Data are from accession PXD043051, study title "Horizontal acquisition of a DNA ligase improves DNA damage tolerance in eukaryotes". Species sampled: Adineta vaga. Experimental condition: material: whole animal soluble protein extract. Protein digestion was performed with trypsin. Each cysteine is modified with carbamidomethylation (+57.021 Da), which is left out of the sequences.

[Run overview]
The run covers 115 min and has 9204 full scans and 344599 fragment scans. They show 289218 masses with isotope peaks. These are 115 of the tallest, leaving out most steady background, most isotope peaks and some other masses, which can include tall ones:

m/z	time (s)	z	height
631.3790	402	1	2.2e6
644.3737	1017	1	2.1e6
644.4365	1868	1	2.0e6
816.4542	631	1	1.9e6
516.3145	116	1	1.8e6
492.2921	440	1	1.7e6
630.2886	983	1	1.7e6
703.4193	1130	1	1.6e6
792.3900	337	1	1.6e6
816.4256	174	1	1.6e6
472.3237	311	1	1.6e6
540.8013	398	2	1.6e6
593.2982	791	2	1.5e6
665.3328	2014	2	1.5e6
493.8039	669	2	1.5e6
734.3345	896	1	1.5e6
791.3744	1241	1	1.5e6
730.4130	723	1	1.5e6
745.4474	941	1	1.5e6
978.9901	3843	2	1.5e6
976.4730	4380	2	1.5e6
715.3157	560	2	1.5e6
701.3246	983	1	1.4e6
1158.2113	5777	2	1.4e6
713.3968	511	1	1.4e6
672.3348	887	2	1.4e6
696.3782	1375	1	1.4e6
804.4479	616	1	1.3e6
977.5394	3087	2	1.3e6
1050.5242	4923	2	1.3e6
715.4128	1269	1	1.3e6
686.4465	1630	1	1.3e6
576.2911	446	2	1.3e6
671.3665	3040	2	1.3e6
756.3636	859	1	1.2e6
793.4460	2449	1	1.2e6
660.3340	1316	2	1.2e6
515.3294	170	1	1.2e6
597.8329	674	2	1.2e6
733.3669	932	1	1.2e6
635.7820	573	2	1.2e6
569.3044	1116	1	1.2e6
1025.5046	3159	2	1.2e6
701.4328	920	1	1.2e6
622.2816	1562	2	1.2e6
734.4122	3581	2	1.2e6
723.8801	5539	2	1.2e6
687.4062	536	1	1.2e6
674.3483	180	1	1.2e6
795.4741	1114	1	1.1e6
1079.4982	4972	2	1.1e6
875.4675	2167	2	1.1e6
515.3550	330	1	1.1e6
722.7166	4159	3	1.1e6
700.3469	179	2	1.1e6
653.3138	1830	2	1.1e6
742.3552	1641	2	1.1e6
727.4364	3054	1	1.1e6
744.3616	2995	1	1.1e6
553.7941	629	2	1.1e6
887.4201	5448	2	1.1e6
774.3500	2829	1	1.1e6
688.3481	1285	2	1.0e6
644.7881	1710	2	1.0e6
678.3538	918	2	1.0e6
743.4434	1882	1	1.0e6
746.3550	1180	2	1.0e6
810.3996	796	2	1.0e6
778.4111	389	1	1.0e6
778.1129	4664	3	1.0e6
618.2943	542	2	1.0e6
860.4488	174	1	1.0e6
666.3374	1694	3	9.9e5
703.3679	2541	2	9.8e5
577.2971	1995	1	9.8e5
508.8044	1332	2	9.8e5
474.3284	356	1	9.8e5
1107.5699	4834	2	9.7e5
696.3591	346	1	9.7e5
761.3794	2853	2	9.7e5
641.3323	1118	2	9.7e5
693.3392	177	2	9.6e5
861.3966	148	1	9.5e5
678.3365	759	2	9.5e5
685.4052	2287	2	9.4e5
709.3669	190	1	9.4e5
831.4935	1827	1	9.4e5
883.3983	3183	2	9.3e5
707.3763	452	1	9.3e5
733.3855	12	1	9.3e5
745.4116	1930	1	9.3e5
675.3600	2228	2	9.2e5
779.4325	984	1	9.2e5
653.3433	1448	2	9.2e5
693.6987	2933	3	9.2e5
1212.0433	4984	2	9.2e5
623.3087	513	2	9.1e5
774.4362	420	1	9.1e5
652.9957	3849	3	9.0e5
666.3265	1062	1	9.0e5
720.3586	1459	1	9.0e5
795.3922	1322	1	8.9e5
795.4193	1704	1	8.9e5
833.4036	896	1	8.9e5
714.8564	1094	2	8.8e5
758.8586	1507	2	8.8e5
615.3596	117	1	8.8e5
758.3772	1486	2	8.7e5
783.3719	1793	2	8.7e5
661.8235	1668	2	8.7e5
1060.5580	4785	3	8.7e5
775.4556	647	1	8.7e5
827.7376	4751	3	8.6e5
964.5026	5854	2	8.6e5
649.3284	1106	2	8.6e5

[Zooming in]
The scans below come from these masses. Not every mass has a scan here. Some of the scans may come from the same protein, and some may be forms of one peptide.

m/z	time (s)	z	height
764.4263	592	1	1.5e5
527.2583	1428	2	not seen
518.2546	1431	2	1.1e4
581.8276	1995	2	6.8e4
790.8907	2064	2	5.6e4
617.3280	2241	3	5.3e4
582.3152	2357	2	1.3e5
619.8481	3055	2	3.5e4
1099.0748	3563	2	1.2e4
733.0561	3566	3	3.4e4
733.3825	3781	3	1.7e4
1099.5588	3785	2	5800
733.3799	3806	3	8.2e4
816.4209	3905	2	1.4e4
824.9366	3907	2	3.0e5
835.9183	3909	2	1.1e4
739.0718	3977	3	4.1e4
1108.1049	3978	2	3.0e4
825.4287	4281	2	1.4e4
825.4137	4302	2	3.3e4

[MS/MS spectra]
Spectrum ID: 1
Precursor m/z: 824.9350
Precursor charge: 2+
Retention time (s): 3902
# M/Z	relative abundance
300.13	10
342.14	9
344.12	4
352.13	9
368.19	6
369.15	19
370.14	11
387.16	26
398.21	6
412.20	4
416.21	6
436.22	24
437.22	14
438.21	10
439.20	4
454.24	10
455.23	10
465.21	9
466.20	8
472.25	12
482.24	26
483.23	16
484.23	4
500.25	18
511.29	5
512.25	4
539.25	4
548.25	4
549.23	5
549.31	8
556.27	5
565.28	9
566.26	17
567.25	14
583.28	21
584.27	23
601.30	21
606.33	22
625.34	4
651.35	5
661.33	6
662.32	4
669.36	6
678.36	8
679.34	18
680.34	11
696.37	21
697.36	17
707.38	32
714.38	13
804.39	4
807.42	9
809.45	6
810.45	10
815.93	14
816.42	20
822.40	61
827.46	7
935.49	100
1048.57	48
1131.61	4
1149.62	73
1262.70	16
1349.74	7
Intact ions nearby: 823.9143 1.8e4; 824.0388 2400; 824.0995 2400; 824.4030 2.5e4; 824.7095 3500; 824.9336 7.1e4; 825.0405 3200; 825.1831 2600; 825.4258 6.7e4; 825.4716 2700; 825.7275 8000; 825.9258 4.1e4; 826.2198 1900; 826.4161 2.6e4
Best match: ANNSLTIIDTGIGMTK (0.99)
Labelled peaks: {"b3": 300.13, "b4-H2O": 369.15, "b4": 387.16, "int(NSLT)": 416.21, "y4": 436.22, "a5": 472.25, "b5-H2O": 482.24, "b5": 500.25, "y5": 549.31, "b6-H2O": 583.28, "b6-NH3": 584.27, "b6": 601.30, "y6": 606.33, "b7-H2O": 696.37, "y7": 707.38, "b7": 714.38, "y8-H2O": 804.39, "b8-H2O": 809.45, "parent-H2O++": 815.93, "parent-NH3++": 816.42, "y8": 822.40, "b8": 827.46, "y9": 935.49, "y10": 1048.57, "y11-H2O": 1131.61, "y11": 1149.62, "y12": 1262.70, "y13": 1349.74}

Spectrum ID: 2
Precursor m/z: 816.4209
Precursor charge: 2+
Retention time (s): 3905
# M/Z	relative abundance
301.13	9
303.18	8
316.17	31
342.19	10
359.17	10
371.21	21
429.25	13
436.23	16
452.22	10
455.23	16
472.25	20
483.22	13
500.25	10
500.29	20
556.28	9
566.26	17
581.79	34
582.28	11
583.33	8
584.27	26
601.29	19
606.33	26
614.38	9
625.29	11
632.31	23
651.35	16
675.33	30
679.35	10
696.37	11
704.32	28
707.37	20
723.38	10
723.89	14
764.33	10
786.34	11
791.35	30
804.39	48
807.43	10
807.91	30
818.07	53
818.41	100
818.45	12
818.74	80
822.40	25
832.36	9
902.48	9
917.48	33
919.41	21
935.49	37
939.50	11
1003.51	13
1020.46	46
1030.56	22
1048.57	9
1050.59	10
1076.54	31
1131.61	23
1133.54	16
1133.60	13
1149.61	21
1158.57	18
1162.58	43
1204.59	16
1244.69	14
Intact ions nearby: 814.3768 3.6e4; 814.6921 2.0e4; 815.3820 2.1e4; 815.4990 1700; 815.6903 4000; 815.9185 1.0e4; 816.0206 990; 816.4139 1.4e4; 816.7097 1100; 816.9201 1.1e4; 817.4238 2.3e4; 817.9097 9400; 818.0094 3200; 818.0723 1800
Best match: ANN(-17.03)SLTIIDTGIGMTK (0.20); AN(-17.03)NSLTIIDTGIGMTK (0.15)
Labelled peaks under the best match: {"int(GIGM)": 359.17, "y4": 436.23, "a5": 455.23, "b5": 483.22, "b6-H2O": 566.26, "b6": 584.27, "y6": 606.33, "b7-H2O": 679.35, "y7": 707.37, "y14++": 723.89, "y8-H2O": 804.39, "parent-H2O++": 807.43, "parent-NH3++": 807.91, "y8": 822.40, "y9-H2O": 917.48, "y9": 935.49, "y10-H2O": 1030.56, "y10": 1048.57, "y11-H2O": 1131.61, "y11": 1149.61, "y12-H2O": 1244.69}

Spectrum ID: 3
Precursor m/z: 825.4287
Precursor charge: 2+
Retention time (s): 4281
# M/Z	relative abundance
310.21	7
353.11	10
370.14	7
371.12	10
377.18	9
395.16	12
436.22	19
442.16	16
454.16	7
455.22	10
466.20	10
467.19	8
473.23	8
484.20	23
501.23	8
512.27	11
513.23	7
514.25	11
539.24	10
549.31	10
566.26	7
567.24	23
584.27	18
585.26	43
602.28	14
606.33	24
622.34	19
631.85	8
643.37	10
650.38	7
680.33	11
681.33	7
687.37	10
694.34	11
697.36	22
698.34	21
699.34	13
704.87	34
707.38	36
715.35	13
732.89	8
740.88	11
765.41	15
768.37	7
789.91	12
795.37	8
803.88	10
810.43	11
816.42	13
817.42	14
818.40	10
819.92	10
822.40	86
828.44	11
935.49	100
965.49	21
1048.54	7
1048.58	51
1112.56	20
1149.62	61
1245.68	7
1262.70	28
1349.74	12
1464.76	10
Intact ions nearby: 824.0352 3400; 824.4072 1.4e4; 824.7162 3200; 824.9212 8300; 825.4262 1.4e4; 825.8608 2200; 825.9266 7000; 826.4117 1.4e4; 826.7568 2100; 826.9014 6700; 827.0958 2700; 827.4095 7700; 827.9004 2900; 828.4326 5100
Against scan 1, this peptide measures about 0.99 Da heavier. Shared peaks include that scan's y6, y7, y8, y9, y10, y11, y12 and y13. Shifted by that mass: scan 1's b5 to 501.23, b6 to 602.28, b7 to 715.35, b8 to 828.44.
Best match: ANN(+0.98)SLTIIDTGIGMTK (0.85); AN(+0.98)NSLTIIDTGIGMTK (0.15)
Labelled peaks under the best match: {"b4-NH3": 371.12, "y4": 436.22, "a5": 473.23, "b5-NH3": 484.20, "b5": 501.23, "y5": 549.31, "b6-H2O": 584.27, "b6-NH3": 585.26, "b6": 602.28, "y6": 606.33, "y12++": 631.85, "b7-H2O": 697.36, "b7-NH3": 698.34, "y7": 707.38, "b7": 715.35, "y14++": 732.89, "y15++": 789.91, "b8-H2O": 810.43, "parent-H2O++": 816.42, "y8": 822.40, "b8": 828.44, "y9": 935.49, "y10": 1048.58, "y11": 1149.62, "y12-NH3": 1245.68, "y12": 1262.70, "y13": 1349.74, "y14": 1464.76}

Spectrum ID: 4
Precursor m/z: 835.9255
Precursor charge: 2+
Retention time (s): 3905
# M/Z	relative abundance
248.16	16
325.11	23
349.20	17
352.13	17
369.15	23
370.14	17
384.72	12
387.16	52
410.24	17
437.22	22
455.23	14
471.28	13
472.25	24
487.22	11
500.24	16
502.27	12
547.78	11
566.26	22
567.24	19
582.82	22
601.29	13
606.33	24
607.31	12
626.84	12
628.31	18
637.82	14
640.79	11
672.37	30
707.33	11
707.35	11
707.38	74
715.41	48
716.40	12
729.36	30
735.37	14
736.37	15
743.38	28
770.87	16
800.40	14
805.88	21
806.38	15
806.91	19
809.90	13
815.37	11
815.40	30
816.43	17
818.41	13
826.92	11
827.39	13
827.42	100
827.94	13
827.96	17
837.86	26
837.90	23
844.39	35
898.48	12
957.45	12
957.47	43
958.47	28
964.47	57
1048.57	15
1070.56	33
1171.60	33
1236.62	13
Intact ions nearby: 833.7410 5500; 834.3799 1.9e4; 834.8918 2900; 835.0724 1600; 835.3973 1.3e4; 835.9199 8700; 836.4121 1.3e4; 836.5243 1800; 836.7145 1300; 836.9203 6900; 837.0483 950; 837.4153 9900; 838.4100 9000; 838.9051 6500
Compared with scan 1, this peptide measures about 21.98 Da heavier. Shared peaks include that scan's b4, b5, b6, y6 and y7. Shifted by that mass: that scan's y8 to 844.39, y9 to 957.47, y10 to 1070.56, y11 to 1171.60.
Best match: ANNSLTIIDTGIGMTK with a sodium ion in place of a proton (+21.982 Da) (unlocalised) (0.90)
Labelled peaks: {"y2": 248.16, "b4-H2O": 369.15, "b4-NH3": 370.14, "b4": 387.16, "a5": 472.25, "b5": 500.24, "b6": 601.29, "y6": 606.33, "y7": 707.38, "y14++": 743.38, "y15++": 800.40, "parent-H2O++": 826.92, "parent-NH3++": 827.42, "y8": 844.39, "y9": 957.47, "b9": 964.47, "y10": 1070.56, "y11": 1171.60}

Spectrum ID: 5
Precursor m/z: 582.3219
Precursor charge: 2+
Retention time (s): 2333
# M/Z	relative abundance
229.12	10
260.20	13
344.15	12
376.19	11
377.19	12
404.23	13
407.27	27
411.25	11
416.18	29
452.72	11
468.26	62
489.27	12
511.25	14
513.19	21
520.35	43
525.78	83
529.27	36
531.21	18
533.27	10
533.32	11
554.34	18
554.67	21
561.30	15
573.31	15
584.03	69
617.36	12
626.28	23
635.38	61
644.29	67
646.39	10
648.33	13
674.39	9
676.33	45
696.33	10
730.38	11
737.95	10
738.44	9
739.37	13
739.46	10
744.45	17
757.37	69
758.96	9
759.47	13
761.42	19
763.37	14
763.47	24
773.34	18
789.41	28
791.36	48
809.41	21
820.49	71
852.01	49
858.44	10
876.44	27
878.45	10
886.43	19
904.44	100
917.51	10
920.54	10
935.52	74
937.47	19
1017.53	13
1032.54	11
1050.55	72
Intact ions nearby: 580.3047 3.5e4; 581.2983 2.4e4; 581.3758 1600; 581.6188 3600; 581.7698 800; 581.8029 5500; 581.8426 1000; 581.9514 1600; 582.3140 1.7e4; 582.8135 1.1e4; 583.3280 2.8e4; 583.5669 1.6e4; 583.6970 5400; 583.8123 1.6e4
Best match: LDN(+0.98)GKDLFIK (0.99)
Labelled peaks: {"b2": 229.12, "y2": 260.20, "b3": 344.15, "y3": 407.27, "int(DN(+0.98)GK)": 416.18, "b8++": 452.72, "y8++": 468.26, "int(DLFI)": 489.27, "b5-H2O": 511.25, "y4": 520.35, "y9++": 525.78, "b5": 529.27, "parent-H2O++": 573.31, "y5-H2O": 617.36, "b6-H2O": 626.28, "y5": 635.38, "b6": 644.29, "b7-H2O": 739.37, "b7": 757.37, "y6": 763.47, "y7": 820.49, "b8-H2O": 886.43, "b8": 904.44, "y8-H2O": 917.51, "y8": 935.52, "b9": 1017.53, "y9-H2O": 1032.54, "y9": 1050.55}

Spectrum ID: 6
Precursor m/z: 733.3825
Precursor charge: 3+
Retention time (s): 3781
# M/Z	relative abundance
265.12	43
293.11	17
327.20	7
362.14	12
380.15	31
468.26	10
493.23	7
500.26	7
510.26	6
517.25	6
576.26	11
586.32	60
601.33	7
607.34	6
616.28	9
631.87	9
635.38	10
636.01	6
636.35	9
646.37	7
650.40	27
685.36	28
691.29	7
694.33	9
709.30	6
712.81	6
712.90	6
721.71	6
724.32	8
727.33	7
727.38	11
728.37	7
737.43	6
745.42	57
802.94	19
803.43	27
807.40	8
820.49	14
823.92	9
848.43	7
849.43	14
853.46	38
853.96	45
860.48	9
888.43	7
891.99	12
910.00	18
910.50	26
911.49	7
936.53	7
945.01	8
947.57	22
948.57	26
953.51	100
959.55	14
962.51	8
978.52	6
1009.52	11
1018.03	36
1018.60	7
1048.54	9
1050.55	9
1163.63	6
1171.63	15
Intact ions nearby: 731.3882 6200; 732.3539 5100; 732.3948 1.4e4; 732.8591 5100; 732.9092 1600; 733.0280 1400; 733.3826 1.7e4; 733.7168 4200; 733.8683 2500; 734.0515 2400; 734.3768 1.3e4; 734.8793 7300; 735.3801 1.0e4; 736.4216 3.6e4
Relative to scan 5, this peptide measures about 1034.50 Da heavier. Shared peaks include scan 5's y5, y7, y8++ and y9.
Best match: YESLTDPTKLDN(+0.98)GKDLFIK (0.99)
Labelled peaks: {"a2": 265.12, "b2": 293.11, "int(PTK)": 327.20, "b3-H2O": 362.14, "b3": 380.15, "y8++": 468.26, "b4": 493.23, "b5-H2O": 576.26, "y5": 635.38, "y17+++": 636.01, "y17+++ 13C": 636.35, "y11++": 646.37, "b6-H2O": 691.29, "b6": 709.30, "parent-H2O+++": 727.38, "y13++": 745.42, "y14++": 802.94, "y14++ 13C": 803.43, "y7": 820.49, "y15++": 853.46, "y15++ 13C": 853.96, "y16++": 910.00, "y16++ 13C": 910.50, "y17++": 953.51, "y18-NH3++": 1009.52, "y18++": 1018.03, "y9": 1050.55, "y10": 1163.63}

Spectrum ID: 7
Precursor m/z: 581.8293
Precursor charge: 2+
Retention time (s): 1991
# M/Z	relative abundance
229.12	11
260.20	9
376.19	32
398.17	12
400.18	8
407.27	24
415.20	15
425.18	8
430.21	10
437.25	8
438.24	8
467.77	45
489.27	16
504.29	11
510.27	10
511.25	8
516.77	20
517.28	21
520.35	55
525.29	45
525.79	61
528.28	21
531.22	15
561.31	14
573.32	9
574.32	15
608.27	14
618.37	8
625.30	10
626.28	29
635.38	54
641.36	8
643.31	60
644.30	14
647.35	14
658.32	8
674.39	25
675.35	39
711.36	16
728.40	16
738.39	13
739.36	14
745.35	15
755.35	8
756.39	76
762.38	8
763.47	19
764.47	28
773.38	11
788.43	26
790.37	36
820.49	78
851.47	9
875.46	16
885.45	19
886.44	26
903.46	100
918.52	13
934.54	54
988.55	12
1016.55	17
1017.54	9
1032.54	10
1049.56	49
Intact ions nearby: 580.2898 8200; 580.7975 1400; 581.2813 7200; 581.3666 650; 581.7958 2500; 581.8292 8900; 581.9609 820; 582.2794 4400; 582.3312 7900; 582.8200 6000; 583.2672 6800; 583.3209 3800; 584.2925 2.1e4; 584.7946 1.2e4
Against scan 5, the neutral mass is about 0.99 Da lighter. Shared peaks include that scan's b2, y2, y3, y4, y5, y6 and y7. Moved by the same mass: scan 5's b5 to 528.28, b6 to 643.31, b7 to 756.39, b8 to 903.46, b9 to 1016.55.
Best match: LDNGKDLFIK (0.99)
Labelled peaks: {"b2": 229.12, "y2": 260.20, "int(DLF)": 376.19, "b4": 400.18, "y3": 407.27, "int(DNGK)": 415.20, "y8++": 467.77, "int(DLFI)": 489.27, "int(KDLF)": 504.29, "b5-H2O": 510.27, "b5-NH3": 511.25, "y9-NH3++": 516.77, "y9-NH3++ 13C": 517.28, "y4": 520.35, "y9++": 525.29, "b5": 528.28, "parent-NH3++": 573.32, "b6-H2O": 625.30, "b6-NH3": 626.28, "y5": 635.38, "b6": 643.31, "a7": 728.40, "b7-H2O": 738.39, "b7-NH3": 739.36, "b7": 756.39, "y6": 763.47, "y7": 820.49, "a8": 875.46, "b8-H2O": 885.45, "b8-NH3": 886.44, "b8": 903.46, "y8": 934.54, "a9": 988.55, "b9": 1016.55, "y9-NH3": 1032.54, "y9": 1049.56}

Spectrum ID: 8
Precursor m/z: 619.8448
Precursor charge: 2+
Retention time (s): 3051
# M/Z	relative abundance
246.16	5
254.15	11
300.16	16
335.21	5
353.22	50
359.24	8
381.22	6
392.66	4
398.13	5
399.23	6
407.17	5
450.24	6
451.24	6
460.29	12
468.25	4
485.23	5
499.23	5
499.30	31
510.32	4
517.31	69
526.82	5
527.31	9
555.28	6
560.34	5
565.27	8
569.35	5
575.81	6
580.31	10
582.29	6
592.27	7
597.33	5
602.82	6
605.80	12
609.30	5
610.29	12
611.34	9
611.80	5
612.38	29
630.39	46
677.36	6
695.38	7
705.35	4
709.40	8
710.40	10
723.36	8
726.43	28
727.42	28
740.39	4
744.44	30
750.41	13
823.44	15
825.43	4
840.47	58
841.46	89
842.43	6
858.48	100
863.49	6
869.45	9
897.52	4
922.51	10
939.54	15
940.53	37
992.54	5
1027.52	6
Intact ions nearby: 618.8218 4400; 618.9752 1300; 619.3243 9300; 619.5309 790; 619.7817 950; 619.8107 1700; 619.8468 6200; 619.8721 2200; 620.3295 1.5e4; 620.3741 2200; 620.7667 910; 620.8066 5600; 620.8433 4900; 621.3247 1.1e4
Best match: unassigned

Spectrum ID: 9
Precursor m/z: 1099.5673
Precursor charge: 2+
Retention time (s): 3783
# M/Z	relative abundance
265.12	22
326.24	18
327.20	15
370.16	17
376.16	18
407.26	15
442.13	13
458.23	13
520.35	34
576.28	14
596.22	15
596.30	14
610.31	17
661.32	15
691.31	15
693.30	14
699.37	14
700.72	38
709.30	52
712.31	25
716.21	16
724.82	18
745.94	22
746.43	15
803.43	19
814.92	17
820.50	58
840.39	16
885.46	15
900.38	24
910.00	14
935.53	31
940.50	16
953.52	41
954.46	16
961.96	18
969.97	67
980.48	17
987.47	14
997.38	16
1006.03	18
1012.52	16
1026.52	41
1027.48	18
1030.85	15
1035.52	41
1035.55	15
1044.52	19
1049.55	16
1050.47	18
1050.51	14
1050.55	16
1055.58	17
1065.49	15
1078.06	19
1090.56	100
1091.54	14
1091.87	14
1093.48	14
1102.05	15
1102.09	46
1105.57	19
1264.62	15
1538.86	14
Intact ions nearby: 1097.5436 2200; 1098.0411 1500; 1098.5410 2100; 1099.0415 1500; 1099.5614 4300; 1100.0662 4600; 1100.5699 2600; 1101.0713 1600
Same neutral mass as scan 6, at another charge and at about the same time. The peaks in common include that scan's b6, y7, y9, y16++ and y17++.
Best match: YESLTDPTKLDN(+0.98)GKDLFIK (0.99)
Labelled peaks: {"a2": 265.12, "y3": 407.26, "y4": 520.35, "b5-H2O": 576.28, "b6-H2O": 691.31, "b6": 709.30, "y7": 820.50, "y16++": 910.00, "y8": 935.53, "y17++": 953.52, "b17++": 969.97, "b18++": 1026.52, "b9": 1035.52, "y9": 1050.55, "parent-H2O++": 1090.56}

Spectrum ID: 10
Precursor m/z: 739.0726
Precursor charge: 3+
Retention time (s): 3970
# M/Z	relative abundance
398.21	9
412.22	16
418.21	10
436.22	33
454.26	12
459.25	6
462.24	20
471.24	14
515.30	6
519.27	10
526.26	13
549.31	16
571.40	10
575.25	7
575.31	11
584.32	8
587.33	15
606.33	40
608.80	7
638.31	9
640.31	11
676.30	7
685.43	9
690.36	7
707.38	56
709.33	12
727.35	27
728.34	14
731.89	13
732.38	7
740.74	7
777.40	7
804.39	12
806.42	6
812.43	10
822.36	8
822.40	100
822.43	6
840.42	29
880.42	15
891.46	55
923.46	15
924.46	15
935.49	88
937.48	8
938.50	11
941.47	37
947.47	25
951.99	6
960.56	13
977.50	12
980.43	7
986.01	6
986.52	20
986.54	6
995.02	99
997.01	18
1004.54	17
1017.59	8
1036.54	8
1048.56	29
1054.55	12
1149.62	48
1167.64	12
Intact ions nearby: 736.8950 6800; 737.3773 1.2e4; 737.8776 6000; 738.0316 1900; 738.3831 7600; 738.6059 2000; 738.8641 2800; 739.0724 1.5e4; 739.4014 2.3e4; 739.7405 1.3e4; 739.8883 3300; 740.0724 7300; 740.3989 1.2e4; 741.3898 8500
Against scan 1, the neutral mass is about 566.34 Da heavier. The peaks in common include scan 1's y4, y5, y6, y7, y8, y9, y10 and y11. Shifted by that mass: scan 1's b6 to 1167.64 (b11 here).
Best match: IIPDKANNSLTIIDTGIGMTK (0.90)
Labelled peaks: {"int(PDKA)": 412.22, "y4": 436.22, "int(IPDK)": 454.26, "int(PDKAN)": 526.26, "y5": 549.31, "y11++": 575.31, "b11++": 584.32, "y6": 606.33, "int(PDKANN)": 640.31, "y7": 707.38, "y8-H2O": 804.39, "y8": 822.40, "y9": 935.49, "y19-H2O++": 986.01, "y19-NH3++": 986.52, "y19++": 995.02, "y10": 1048.56, "y11": 1149.62, "b11": 1167.64}
Probably co-isolated: VCTILPGVFDQTK (2+), giving b5 587.33, y5 638.31, y8 891.46, y9 1004.54

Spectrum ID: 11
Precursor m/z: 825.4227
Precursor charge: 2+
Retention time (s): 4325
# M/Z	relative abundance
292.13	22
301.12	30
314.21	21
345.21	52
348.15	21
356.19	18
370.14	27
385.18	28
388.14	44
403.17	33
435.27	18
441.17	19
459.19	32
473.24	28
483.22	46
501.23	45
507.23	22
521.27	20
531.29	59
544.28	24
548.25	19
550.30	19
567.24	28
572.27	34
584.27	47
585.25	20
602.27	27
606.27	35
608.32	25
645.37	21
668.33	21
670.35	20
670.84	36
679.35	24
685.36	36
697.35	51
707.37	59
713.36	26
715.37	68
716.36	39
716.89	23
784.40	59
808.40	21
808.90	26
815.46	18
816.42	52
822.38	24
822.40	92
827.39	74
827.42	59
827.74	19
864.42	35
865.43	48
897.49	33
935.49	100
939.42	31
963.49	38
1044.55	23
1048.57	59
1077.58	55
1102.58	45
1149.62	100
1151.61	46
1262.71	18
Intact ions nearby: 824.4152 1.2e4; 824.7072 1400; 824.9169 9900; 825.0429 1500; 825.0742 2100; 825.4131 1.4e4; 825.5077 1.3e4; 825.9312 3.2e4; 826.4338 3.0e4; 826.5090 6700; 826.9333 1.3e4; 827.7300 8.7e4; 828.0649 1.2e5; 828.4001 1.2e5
Same precursor as scan 3. A modification may sit on another residue here, which would move the fragments between the two sites. Recurring here: scan 3's b6, b7, y7, y8, y9, y10, y11 and y12.
Best match: AN(+0.98)NSLTIIDTGIGMTK (0.60); ANN(+0.98)SLTIIDTGIGMTK (0.30)
Labelled peaks under the best match: {"b3": 301.12, "b4-H2O": 370.14, "b4": 388.14, "a5": 473.24, "b5-H2O": 483.22, "b5": 501.23, "y5-H2O": 531.29, "b6-H2O": 584.27, "b6-NH3": 585.25, "b6": 602.27, "b7-H2O": 697.35, "y7": 707.37, "b7": 715.37, "parent-H2O++": 816.42, "y8": 822.40, "y9": 935.49, "y10": 1048.57, "y11": 1149.62, "y12": 1262.71}

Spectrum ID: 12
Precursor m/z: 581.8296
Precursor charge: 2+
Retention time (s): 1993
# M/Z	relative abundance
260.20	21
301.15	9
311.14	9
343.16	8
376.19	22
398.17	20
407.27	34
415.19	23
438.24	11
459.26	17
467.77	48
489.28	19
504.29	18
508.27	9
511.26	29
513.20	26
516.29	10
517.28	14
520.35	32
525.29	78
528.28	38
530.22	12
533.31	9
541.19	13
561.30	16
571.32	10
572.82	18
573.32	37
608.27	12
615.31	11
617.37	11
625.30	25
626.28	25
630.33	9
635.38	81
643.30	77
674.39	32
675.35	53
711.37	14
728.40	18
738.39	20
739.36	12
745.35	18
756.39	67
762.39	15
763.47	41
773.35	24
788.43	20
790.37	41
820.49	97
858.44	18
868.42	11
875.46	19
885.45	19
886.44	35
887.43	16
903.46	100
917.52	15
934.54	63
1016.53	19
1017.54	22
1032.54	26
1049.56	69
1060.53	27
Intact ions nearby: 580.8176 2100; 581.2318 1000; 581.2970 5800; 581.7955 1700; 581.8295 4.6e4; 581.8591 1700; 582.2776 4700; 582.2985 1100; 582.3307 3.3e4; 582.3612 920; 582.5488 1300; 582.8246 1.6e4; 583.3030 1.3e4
Same precursor as scan 7 and at about the same time. Recurring here: scan 7's y4, y5, y6, y7, y8, y8++, y9 and y9++.
Best match: LDNGKDLFIK (0.99)
Labelled peaks: {"y2": 260.20, "int(GKD)": 301.15, "b3": 343.16, "int(DLF)": 376.19, "y3": 407.27, "int(DNGK)": 415.19, "y8-NH3++": 459.26, "y8++": 467.77, "int(KDLF)": 504.29, "b5-NH3": 511.26, "y4": 520.35, "y9++": 525.29, "b5": 528.28, "parent-H2O++": 572.82, "parent-NH3++": 573.32, "a6": 615.31, "y5-H2O": 617.37, "b6-H2O": 625.30, "b6-NH3": 626.28, "y5": 635.38, "b6": 643.30, "a7": 728.40, "b7-H2O": 738.39, "b7-NH3": 739.36, "b7": 756.39, "y6": 763.47, "y7": 820.49, "a8": 875.46, "b8-H2O": 885.45, "b8": 903.46, "y8": 934.54, "b9": 1016.53, "b9 13C": 1017.54, "y9-NH3": 1032.54, "y9": 1049.56}

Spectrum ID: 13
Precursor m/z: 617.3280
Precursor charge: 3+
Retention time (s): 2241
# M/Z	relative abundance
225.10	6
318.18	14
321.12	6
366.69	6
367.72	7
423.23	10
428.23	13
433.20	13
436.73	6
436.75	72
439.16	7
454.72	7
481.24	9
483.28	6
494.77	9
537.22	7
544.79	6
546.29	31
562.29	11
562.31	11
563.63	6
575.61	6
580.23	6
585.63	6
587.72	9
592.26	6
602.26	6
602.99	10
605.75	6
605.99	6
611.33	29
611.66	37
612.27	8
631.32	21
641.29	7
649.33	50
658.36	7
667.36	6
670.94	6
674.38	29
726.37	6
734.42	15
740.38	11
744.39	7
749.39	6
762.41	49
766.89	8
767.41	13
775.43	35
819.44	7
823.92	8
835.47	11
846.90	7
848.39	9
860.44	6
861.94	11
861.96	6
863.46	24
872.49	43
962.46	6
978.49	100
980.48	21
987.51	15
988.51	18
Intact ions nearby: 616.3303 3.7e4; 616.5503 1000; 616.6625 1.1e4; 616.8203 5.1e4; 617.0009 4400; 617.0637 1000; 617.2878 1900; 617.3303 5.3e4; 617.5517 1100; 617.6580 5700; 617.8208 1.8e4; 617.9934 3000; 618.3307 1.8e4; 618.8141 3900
Best match: IRYESLTDPTKLDNGK (0.99)
Labelled peaks: {"y3": 318.18, "b7-H2O++": 423.23, "y8-NH3++": 428.23, "y4": 433.20, "y8++": 436.75, "b8-NH3++": 481.24, "y10++": 544.79, "y5": 546.29, "b4": 562.29, "parent-H2O+++": 611.33, "parent-NH3+++": 611.66, "b5-H2O": 631.32, "b5": 649.33, "y6": 674.38, "a6": 734.42, "b6": 762.41, "b13++": 766.89, "y7": 775.43, "b14++": 823.92, "a7": 835.47, "y15-NH3++": 860.44, "b7": 863.46, "y8": 872.49, "b8": 978.49, "y9": 987.51, "y9 13C": 988.51}

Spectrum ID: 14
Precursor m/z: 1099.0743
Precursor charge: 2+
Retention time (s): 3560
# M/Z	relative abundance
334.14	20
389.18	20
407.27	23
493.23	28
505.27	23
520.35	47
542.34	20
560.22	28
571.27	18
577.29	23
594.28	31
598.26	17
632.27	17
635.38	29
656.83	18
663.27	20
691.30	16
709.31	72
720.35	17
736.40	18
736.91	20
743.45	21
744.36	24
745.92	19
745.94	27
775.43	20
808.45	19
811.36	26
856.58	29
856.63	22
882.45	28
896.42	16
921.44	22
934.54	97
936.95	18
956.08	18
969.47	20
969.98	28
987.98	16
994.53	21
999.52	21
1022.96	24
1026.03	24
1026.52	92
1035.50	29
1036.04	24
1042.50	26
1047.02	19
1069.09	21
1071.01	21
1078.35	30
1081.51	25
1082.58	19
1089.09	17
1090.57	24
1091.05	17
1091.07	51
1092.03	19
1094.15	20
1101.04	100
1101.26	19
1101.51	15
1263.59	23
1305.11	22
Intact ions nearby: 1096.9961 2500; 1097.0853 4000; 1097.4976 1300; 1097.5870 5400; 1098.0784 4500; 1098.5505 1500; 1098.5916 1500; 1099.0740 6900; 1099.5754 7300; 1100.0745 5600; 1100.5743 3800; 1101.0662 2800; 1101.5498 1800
Against scan 9, this peptide measures about 0.99 Da lighter. Recurring here: scan 9's b6, b9, y3 and y4. Moved by the same mass, divided by the ion's charge: that scan's b18++ to 1026.03, y8 to 934.54.
Best match: YESLTDPTKLDNGKDLFIK (0.99)
Labelled peaks: {"y3": 407.27, "b4": 493.23, "y4": 520.35, "b5": 594.28, "y5": 635.38, "b6-H2O": 691.30, "b6": 709.31, "y8": 934.54, "b18++": 1026.03, "b9": 1035.50, "parent-NH3++": 1090.57, "parent-NH3++ 13C": 1091.07}

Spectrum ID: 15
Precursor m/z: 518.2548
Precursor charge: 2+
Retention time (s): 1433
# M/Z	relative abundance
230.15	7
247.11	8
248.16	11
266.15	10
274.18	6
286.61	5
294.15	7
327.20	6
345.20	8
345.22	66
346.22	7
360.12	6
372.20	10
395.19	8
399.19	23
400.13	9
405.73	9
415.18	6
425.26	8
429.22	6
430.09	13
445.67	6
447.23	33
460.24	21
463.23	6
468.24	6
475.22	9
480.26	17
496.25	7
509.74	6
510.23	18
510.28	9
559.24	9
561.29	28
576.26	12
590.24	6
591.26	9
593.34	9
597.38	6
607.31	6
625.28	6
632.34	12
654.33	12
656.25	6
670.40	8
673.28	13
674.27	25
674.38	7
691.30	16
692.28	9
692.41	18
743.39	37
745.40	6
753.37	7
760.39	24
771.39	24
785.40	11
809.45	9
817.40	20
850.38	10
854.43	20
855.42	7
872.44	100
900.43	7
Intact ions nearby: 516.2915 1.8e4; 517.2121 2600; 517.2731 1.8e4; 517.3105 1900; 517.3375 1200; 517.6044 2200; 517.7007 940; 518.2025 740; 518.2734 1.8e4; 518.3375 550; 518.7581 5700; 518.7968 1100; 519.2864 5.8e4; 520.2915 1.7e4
Best match: YES(-18.01)LTDPTK (0.90)
Labelled peaks: {"y2-H2O": 230.15, "y2": 248.16, "y3-H2O": 327.20, "y3": 345.22, "y7++": 372.20, "int(S(-18.01)LTD)": 399.19, "int(TDPT)": 415.18, "a4": 447.23, "y4": 460.24, "b4": 475.22, "parent-NH3++": 509.74, "y5": 561.29, "b5": 576.26, "b6-H2O": 673.28, "y6": 674.38, "b6": 691.30, "y7": 743.39, "y8-H2O": 854.43, "y8-NH3": 855.42, "y8": 872.44}

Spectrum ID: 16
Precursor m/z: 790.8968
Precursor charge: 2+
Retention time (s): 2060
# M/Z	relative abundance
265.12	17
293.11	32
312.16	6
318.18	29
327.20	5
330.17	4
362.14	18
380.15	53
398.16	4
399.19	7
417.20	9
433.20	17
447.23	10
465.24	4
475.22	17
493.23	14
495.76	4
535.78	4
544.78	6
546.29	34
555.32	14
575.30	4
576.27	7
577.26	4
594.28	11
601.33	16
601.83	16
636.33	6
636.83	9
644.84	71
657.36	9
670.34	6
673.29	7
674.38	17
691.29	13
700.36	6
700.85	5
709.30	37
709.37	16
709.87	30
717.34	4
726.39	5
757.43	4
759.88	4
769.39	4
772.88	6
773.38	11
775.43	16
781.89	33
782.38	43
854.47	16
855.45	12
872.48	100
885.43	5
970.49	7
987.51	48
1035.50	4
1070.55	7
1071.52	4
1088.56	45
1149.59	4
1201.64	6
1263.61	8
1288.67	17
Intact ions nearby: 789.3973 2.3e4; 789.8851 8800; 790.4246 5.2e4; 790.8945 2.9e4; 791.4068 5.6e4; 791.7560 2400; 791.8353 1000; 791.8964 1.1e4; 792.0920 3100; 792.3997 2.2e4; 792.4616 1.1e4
Against scan 13, this peptide measures about 269.18 Da lighter. Shared peaks include scan 13's y3, y4, y5, y6, y7, y8, y9 and y10++. Moved by the same mass: scan 13's b4 to 293.11 (b2 here), b5 to 380.15 (b3 here), b6 to 493.23 (b4 here), b7 to 594.28 (b5 here), b8 to 709.30 (b6 here).
Best match: YESLTDPTKLDNGK (0.99)
Labelled peaks: {"a2": 265.12, "b2": 293.11, "y3": 318.18, "int(PTK)": 327.20, "int(ESL)": 330.17, "b3-H2O": 362.14, "b3": 380.15, "int(SLTD)": 417.20, "y4": 433.20, "a4": 465.24, "b4-H2O": 475.22, "b4": 493.23, "y10-H2O++": 535.78, "y10++": 544.78, "y5": 546.29, "int(PTKLD)": 555.32, "b5-H2O": 576.27, "b5": 594.28, "y11++": 601.33, "y11++ 13C": 601.83, "y12-NH3++": 636.33, "y12++": 644.84, "y6-NH3": 657.36, "y6": 674.38, "b6-H2O": 691.29, "y13-H2O++": 700.36, "y13-NH3++": 700.85, "b6": 709.30, "y13++": 709.37, "y7-H2O": 757.43, "y7": 775.43, "parent-H2O++": 781.89, "parent-NH3++": 782.38, "y8-H2O": 854.47, "y8-NH3": 855.45, "y8": 872.48, "y9-NH3": 970.49, "y9": 987.51, "b9": 1035.50, "y10-H2O": 1070.55, "y10-NH3": 1071.52, "y10": 1088.56, "y11": 1201.64, "b11": 1263.61, "y12": 1288.67}

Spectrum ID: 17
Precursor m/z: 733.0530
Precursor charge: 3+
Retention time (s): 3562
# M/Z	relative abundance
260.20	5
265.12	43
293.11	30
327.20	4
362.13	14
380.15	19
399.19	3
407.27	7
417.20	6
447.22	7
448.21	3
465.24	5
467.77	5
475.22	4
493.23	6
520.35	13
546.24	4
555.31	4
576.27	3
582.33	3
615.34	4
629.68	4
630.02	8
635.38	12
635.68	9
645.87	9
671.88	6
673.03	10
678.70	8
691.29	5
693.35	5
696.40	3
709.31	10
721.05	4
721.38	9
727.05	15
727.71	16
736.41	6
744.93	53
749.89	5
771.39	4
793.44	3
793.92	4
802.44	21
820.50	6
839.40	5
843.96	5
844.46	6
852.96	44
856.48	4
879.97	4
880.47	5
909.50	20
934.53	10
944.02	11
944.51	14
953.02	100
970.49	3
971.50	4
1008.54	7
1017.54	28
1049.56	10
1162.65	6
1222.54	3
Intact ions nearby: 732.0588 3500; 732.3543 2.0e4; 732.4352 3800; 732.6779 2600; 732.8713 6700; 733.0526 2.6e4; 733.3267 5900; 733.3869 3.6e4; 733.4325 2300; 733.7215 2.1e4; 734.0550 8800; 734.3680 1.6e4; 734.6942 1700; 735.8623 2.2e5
Same neutral mass as scan 14, at another charge and at about the same time. Recurring here: scan 14's b4, b6, y3, y4, y5 and y8.
Best match: YESLTDPTKLDNGKDLFIK (0.99)
Labelled peaks: {"y2": 260.20, "a2": 265.12, "b2": 293.11, "int(PTK)": 327.20, "b3-H2O": 362.13, "b3": 380.15, "y3": 407.27, "int(SLTD)": 417.20, "a4": 465.24, "y8++": 467.77, "b4-H2O": 475.22, "b4": 493.23, "y4": 520.35, "int(PTKLD)": 555.31, "b5-H2O": 576.27, "y5": 635.38, "y17+++": 635.68, "y11++": 645.87, "y18+++": 678.70, "b6-H2O": 691.29, "y12++": 696.40, "b6": 709.31, "parent-H2O+++": 727.05, "y13-NH3++": 736.41, "y13++": 744.93, "y14-H2O++": 793.44, "y14-NH3++": 793.92, "y14++": 802.44, "y7": 820.50, "b15++": 839.40, "y15-H2O++": 843.96, "y15-NH3++": 844.46, "y15++": 852.96, "y16++": 909.50, "y8": 934.53, "y17-H2O++": 944.02, "y17-NH3++": 944.51, "y17++": 953.02, "y18-H2O++": 1008.54, "y18++": 1017.54, "y9": 1049.56, "y10": 1162.65}

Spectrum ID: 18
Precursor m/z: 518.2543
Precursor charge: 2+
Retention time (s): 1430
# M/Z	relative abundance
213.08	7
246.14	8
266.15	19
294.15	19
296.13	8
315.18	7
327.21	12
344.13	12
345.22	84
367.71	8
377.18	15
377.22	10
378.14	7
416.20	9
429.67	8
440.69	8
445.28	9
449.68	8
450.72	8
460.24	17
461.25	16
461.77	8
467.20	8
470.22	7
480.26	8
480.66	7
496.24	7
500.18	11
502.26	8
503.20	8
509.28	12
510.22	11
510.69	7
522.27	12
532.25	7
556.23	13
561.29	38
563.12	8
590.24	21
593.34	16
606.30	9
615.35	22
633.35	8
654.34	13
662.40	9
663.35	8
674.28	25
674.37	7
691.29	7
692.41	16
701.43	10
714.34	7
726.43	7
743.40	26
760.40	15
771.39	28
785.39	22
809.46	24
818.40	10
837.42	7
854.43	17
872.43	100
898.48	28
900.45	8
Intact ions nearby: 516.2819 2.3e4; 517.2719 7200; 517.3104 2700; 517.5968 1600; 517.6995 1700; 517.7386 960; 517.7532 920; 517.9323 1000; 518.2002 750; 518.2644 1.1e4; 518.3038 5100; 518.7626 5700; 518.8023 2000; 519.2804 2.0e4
The same precursor as scan 15 and at about the same time. Shared peaks include that scan's b6, y3, y4, y5, y6, y7 and y8.
Best match: YES(-18.01)LTDPTK (0.85)
Labelled peaks: {"b3-H2O": 344.13, "y3": 345.22, "y4": 460.24, "y5": 561.29, "y6": 674.37, "b6": 691.29, "y7": 743.40, "y8-H2O": 854.43, "y8": 872.43}

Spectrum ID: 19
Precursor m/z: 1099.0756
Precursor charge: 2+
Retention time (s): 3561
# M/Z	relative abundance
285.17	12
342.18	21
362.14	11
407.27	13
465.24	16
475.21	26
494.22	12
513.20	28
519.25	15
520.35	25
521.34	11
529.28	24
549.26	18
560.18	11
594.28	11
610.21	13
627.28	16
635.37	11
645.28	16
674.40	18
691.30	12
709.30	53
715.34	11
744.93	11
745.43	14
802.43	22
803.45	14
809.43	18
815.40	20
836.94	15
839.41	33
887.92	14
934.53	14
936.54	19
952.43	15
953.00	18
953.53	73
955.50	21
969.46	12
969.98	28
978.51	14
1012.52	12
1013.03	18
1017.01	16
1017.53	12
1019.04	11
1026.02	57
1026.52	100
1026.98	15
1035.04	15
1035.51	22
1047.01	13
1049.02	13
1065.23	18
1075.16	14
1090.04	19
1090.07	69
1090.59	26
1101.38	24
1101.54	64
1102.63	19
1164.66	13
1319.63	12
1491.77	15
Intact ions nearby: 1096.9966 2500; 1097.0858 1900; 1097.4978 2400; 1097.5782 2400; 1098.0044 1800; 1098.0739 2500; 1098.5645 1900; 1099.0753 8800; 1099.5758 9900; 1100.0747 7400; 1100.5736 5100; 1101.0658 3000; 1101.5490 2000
The same neutral mass as scan 17, in a different charge state and at about the same time. Shared peaks include scan 17's y3, y4, y5, y8, y13++, y14++, y17++ and y18++.
Best match: YESLTDPTKLDNGKDLFIK (0.99)
Labelled peaks: {"b3-H2O": 362.14, "y3": 407.27, "b4-H2O": 475.21, "y4": 520.35, "b5": 594.28, "y5": 635.37, "b6-H2O": 691.30, "b6": 709.30, "y13++": 744.93, "y14++": 802.43, "y7-NH3": 803.45, "b15++": 839.41, "y8": 934.53, "y17++": 953.00, "b18-H2O++": 1017.01, "y18++": 1017.53, "b18++": 1026.02, "b18++ 13C": 1026.52, "b9": 1035.51, "parent-H2O++": 1090.07}

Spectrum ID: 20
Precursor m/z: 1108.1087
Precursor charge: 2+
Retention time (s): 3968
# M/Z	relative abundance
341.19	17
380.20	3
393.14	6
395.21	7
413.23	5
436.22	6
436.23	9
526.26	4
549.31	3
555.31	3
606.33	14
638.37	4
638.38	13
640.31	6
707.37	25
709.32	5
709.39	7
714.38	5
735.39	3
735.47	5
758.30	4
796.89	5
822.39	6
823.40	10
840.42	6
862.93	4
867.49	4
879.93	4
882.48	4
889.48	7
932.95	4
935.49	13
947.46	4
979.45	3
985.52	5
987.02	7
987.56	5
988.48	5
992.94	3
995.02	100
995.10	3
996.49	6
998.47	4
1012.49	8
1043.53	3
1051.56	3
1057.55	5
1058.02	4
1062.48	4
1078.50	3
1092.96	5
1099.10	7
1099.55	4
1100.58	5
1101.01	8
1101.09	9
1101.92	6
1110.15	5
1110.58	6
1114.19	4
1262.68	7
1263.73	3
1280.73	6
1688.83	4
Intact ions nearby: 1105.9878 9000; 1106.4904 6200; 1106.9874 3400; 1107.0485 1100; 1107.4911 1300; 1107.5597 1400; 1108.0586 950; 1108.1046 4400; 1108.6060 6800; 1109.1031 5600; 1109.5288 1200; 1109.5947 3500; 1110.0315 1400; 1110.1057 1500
Same neutral mass as scan 10, in a different charge state and at about the same time. The peaks in common include scan 10's y4, y5, y6, y7, y8, y9 and y19++.
Best match: IIPDKANNSLTIIDTGIGMTK (0.99)
Labelled peaks: {"y4": 436.22, "int(PDKAN)": 526.26, "y5": 549.31, "y6": 606.33, "b6": 638.38, "int(PDKANN)": 640.31, "y7": 707.37, "b7-NH3": 735.39, "y8": 822.39, "y9": 935.49, "y19++": 995.02, "y20++": 1051.56, "parent-H2O++": 1099.10, "y12": 1262.68, "b12": 1280.73}

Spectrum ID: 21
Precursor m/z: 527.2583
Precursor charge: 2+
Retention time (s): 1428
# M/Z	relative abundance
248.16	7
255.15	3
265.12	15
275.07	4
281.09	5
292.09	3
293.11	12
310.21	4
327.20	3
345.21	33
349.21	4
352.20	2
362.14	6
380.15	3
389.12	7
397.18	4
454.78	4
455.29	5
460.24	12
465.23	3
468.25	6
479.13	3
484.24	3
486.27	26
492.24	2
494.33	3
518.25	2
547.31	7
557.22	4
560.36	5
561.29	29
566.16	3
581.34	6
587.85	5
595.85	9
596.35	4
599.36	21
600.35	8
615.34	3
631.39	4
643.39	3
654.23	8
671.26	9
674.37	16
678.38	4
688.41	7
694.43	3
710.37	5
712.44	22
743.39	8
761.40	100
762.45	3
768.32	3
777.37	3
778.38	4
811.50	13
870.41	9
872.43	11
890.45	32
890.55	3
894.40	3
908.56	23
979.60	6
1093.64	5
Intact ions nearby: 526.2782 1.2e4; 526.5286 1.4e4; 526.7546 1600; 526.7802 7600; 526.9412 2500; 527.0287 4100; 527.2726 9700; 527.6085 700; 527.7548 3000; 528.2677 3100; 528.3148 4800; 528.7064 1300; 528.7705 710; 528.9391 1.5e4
Against scan 15, the neutral mass is about 18.01 Da heavier. Recurring here: that scan's y2, y3, y4, y5 and y6. Moved by the same mass: scan 15's y7 to 761.40, y8 to 890.45.
Best match: YESLTDPTK (0.99)
Labelled peaks: {"y2": 248.16, "a2": 265.12, "b2": 293.11, "y3-H2O": 327.20, "y3": 345.21, "b3-H2O": 362.14, "b3": 380.15, "y4": 460.24, "parent-H2O++": 518.25, "y5": 561.29, "y6": 674.37, "y7-H2O": 743.39, "y7": 761.40, "y8-H2O": 872.43, "y8": 890.45}

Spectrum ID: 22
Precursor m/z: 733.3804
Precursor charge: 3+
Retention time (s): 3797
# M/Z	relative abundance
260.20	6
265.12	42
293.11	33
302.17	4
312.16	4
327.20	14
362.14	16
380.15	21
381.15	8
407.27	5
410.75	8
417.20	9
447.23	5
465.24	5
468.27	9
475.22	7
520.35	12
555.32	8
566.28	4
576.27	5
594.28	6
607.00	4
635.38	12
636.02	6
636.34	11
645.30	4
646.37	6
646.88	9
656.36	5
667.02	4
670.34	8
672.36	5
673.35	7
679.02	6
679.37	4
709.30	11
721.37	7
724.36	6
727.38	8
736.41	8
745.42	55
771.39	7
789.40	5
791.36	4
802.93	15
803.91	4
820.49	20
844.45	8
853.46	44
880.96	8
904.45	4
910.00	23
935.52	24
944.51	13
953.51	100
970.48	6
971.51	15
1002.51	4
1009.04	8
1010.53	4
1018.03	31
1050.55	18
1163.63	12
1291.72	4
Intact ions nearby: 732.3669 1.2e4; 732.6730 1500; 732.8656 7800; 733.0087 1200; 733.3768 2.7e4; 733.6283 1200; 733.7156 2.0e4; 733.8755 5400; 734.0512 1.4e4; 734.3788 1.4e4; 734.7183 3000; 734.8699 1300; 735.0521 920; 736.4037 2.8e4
The same neutral mass as scan 9, in a different charge state and at about the same time. Shared peaks include scan 9's b6, y3, y4, y7, y8, y9, y16++ and y17++.
Best match: YESLTDPTKLDN(+0.98)GKDLFIK (0.99)
Labelled peaks: {"y2": 260.20, "a2": 265.12, "b2": 293.11, "int(SLT)": 302.17, "int(PTK)": 327.20, "b3-H2O": 362.14, "b3": 380.15, "y3": 407.27, "y7++": 410.75, "int(SLTD)": 417.20, "y8++": 468.27, "b4-H2O": 475.22, "y4": 520.35, "int(PTKLD)": 555.32, "b10-NH3++": 566.28, "b5-H2O": 576.27, "b5": 594.28, "y16+++": 607.00, "y5": 635.38, "y11++": 646.37, "y11++ 13C": 646.88, "int(PTKLDN(+0.98))": 670.34, "y18+++": 679.02, "b6": 709.30, "parent-H2O+++": 727.38, "y13-H2O++": 736.41, "y13++": 745.42, "y14++": 802.93, "y7": 820.49, "y15-H2O++": 844.45, "y15++": 853.46, "y16++": 910.00, "y8": 935.52, "y17-H2O++": 944.51, "y17++": 953.51, "y18-H2O++": 1009.04, "y18++": 1018.03, "y9": 1050.55, "y10": 1163.63, "y11": 1291.72}

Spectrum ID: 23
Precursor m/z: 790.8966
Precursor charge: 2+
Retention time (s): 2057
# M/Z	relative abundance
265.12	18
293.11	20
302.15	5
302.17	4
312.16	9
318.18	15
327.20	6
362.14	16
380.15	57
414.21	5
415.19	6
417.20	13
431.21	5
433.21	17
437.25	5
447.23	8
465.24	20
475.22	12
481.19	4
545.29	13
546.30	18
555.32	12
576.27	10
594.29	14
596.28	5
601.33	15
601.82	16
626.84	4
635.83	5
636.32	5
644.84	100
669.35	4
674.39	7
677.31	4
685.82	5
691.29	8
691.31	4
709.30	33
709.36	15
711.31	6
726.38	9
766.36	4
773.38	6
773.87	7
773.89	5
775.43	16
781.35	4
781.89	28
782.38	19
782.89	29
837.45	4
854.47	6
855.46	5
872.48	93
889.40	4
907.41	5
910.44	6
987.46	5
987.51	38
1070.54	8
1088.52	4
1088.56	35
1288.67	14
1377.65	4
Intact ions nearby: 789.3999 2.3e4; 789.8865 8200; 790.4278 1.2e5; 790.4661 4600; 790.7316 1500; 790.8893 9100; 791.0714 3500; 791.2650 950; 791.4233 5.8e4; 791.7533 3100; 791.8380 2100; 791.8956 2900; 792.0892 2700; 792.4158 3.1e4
Same precursor as scan 16 and at about the same time. The peaks in common include scan 16's y7, y8, y9, y10, y11++, y12, y12++ and y13++.
Best match: YESLTDPTKLDNGK (0.99)
Labelled peaks: {"a2": 265.12, "b2": 293.11, "int(SLT)": 302.17, "y3": 318.18, "int(PTK)": 327.20, "b3-H2O": 362.14, "b3": 380.15, "y4-H2O": 415.19, "int(SLTD)": 417.20, "int(ESLT)": 431.21, "y4": 433.21, "b4-H2O": 475.22, "y5": 546.30, "int(PTKLD)": 555.32, "b5-H2O": 576.27, "b5": 594.29, "y11++": 601.33, "y12-H2O++": 635.83, "y12-NH3++": 636.32, "y12++": 644.84, "y6": 674.39, "b6-H2O": 691.29, "b6": 709.30, "y13++": 709.36, "y7": 775.43, "parent-H2O++": 781.89, "parent-NH3++": 782.38, "parent-NH3++ 13C": 782.89, "y8-H2O": 854.47, "y8-NH3": 855.46, "y8": 872.48, "b8-H2O": 889.40, "b8": 907.41, "y9": 987.51, "y10-H2O": 1070.54, "y10": 1088.56, "y12": 1288.67, "b12": 1377.65}

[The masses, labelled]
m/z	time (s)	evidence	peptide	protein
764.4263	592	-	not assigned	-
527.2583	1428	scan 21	YESLTDPTK	Hsp82 (B3G3X7)
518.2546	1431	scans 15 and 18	YES(-18.01)LTDPTK	Hsp82 (B3G3X7)
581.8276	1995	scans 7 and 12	LDNGKDLFIK	Hsp82 (B3G3X7)
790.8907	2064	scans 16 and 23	YESLTDPTKLDNGK	Hsp82 (B3G3X7)
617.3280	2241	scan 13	IRYESLTDPTKLDNGK	Hsp82 (B3G3X7)
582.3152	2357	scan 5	LDN(+0.98)GKDLFIK	Hsp82 (B3G3X7)
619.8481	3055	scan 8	not assigned	-
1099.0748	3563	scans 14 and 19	YESLTDPTKLDNGKDLFIK	Hsp82 (B3G3X7)
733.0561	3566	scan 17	YESLTDPTKLDNGKDLFIK	Hsp82 (B3G3X7)
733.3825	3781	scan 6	YESLTDPTKLDN(+0.98)GKDLFIK	Hsp82 (B3G3X7)
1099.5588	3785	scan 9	YESLTDPTKLDN(+0.98)GKDLFIK	Hsp82 (B3G3X7)
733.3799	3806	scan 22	YESLTDPTKLDN(+0.98)GKDLFIK	Hsp82 (B3G3X7)
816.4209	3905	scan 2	ANN(-17.03)SLTIIDTGIGMTK (only a guess)	Hsp82 (B3G3X7), if the peptide is right
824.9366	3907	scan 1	ANNSLTIIDTGIGMTK	Hsp82 (B3G3X7)
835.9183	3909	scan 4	ANNSLTIIDTGIGMTK with a sodium ion in place of a proton (+21.982 Da) (unlocalised)	Hsp82 (B3G3X7)
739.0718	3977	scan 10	IIPDKANNSLTIIDTGIGMTK	Hsp82 (B3G3X7)
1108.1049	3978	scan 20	IIPDKANNSLTIIDTGIGMTK	Hsp82 (B3G3X7)
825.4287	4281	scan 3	ANN(+0.98)SLTIIDTGIGMTK (site uncertain)	Hsp82 (B3G3X7)
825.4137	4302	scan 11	AN(+0.98)NSLTIIDTGIGMTK (site uncertain)	Hsp82 (B3G3X7)

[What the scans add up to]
- Scans 1, 3, 4, 5, 6, 7, 9, 10, 11, 12, 13, 14, 15, 16, 17, 18, 19, 20, 21, 22 and 23: 7 peptides of Hsp82 (B3G3X7, Adineta vaga). These scans cover residues 54-95 of its 734 residues. Scan 2 may belong here too.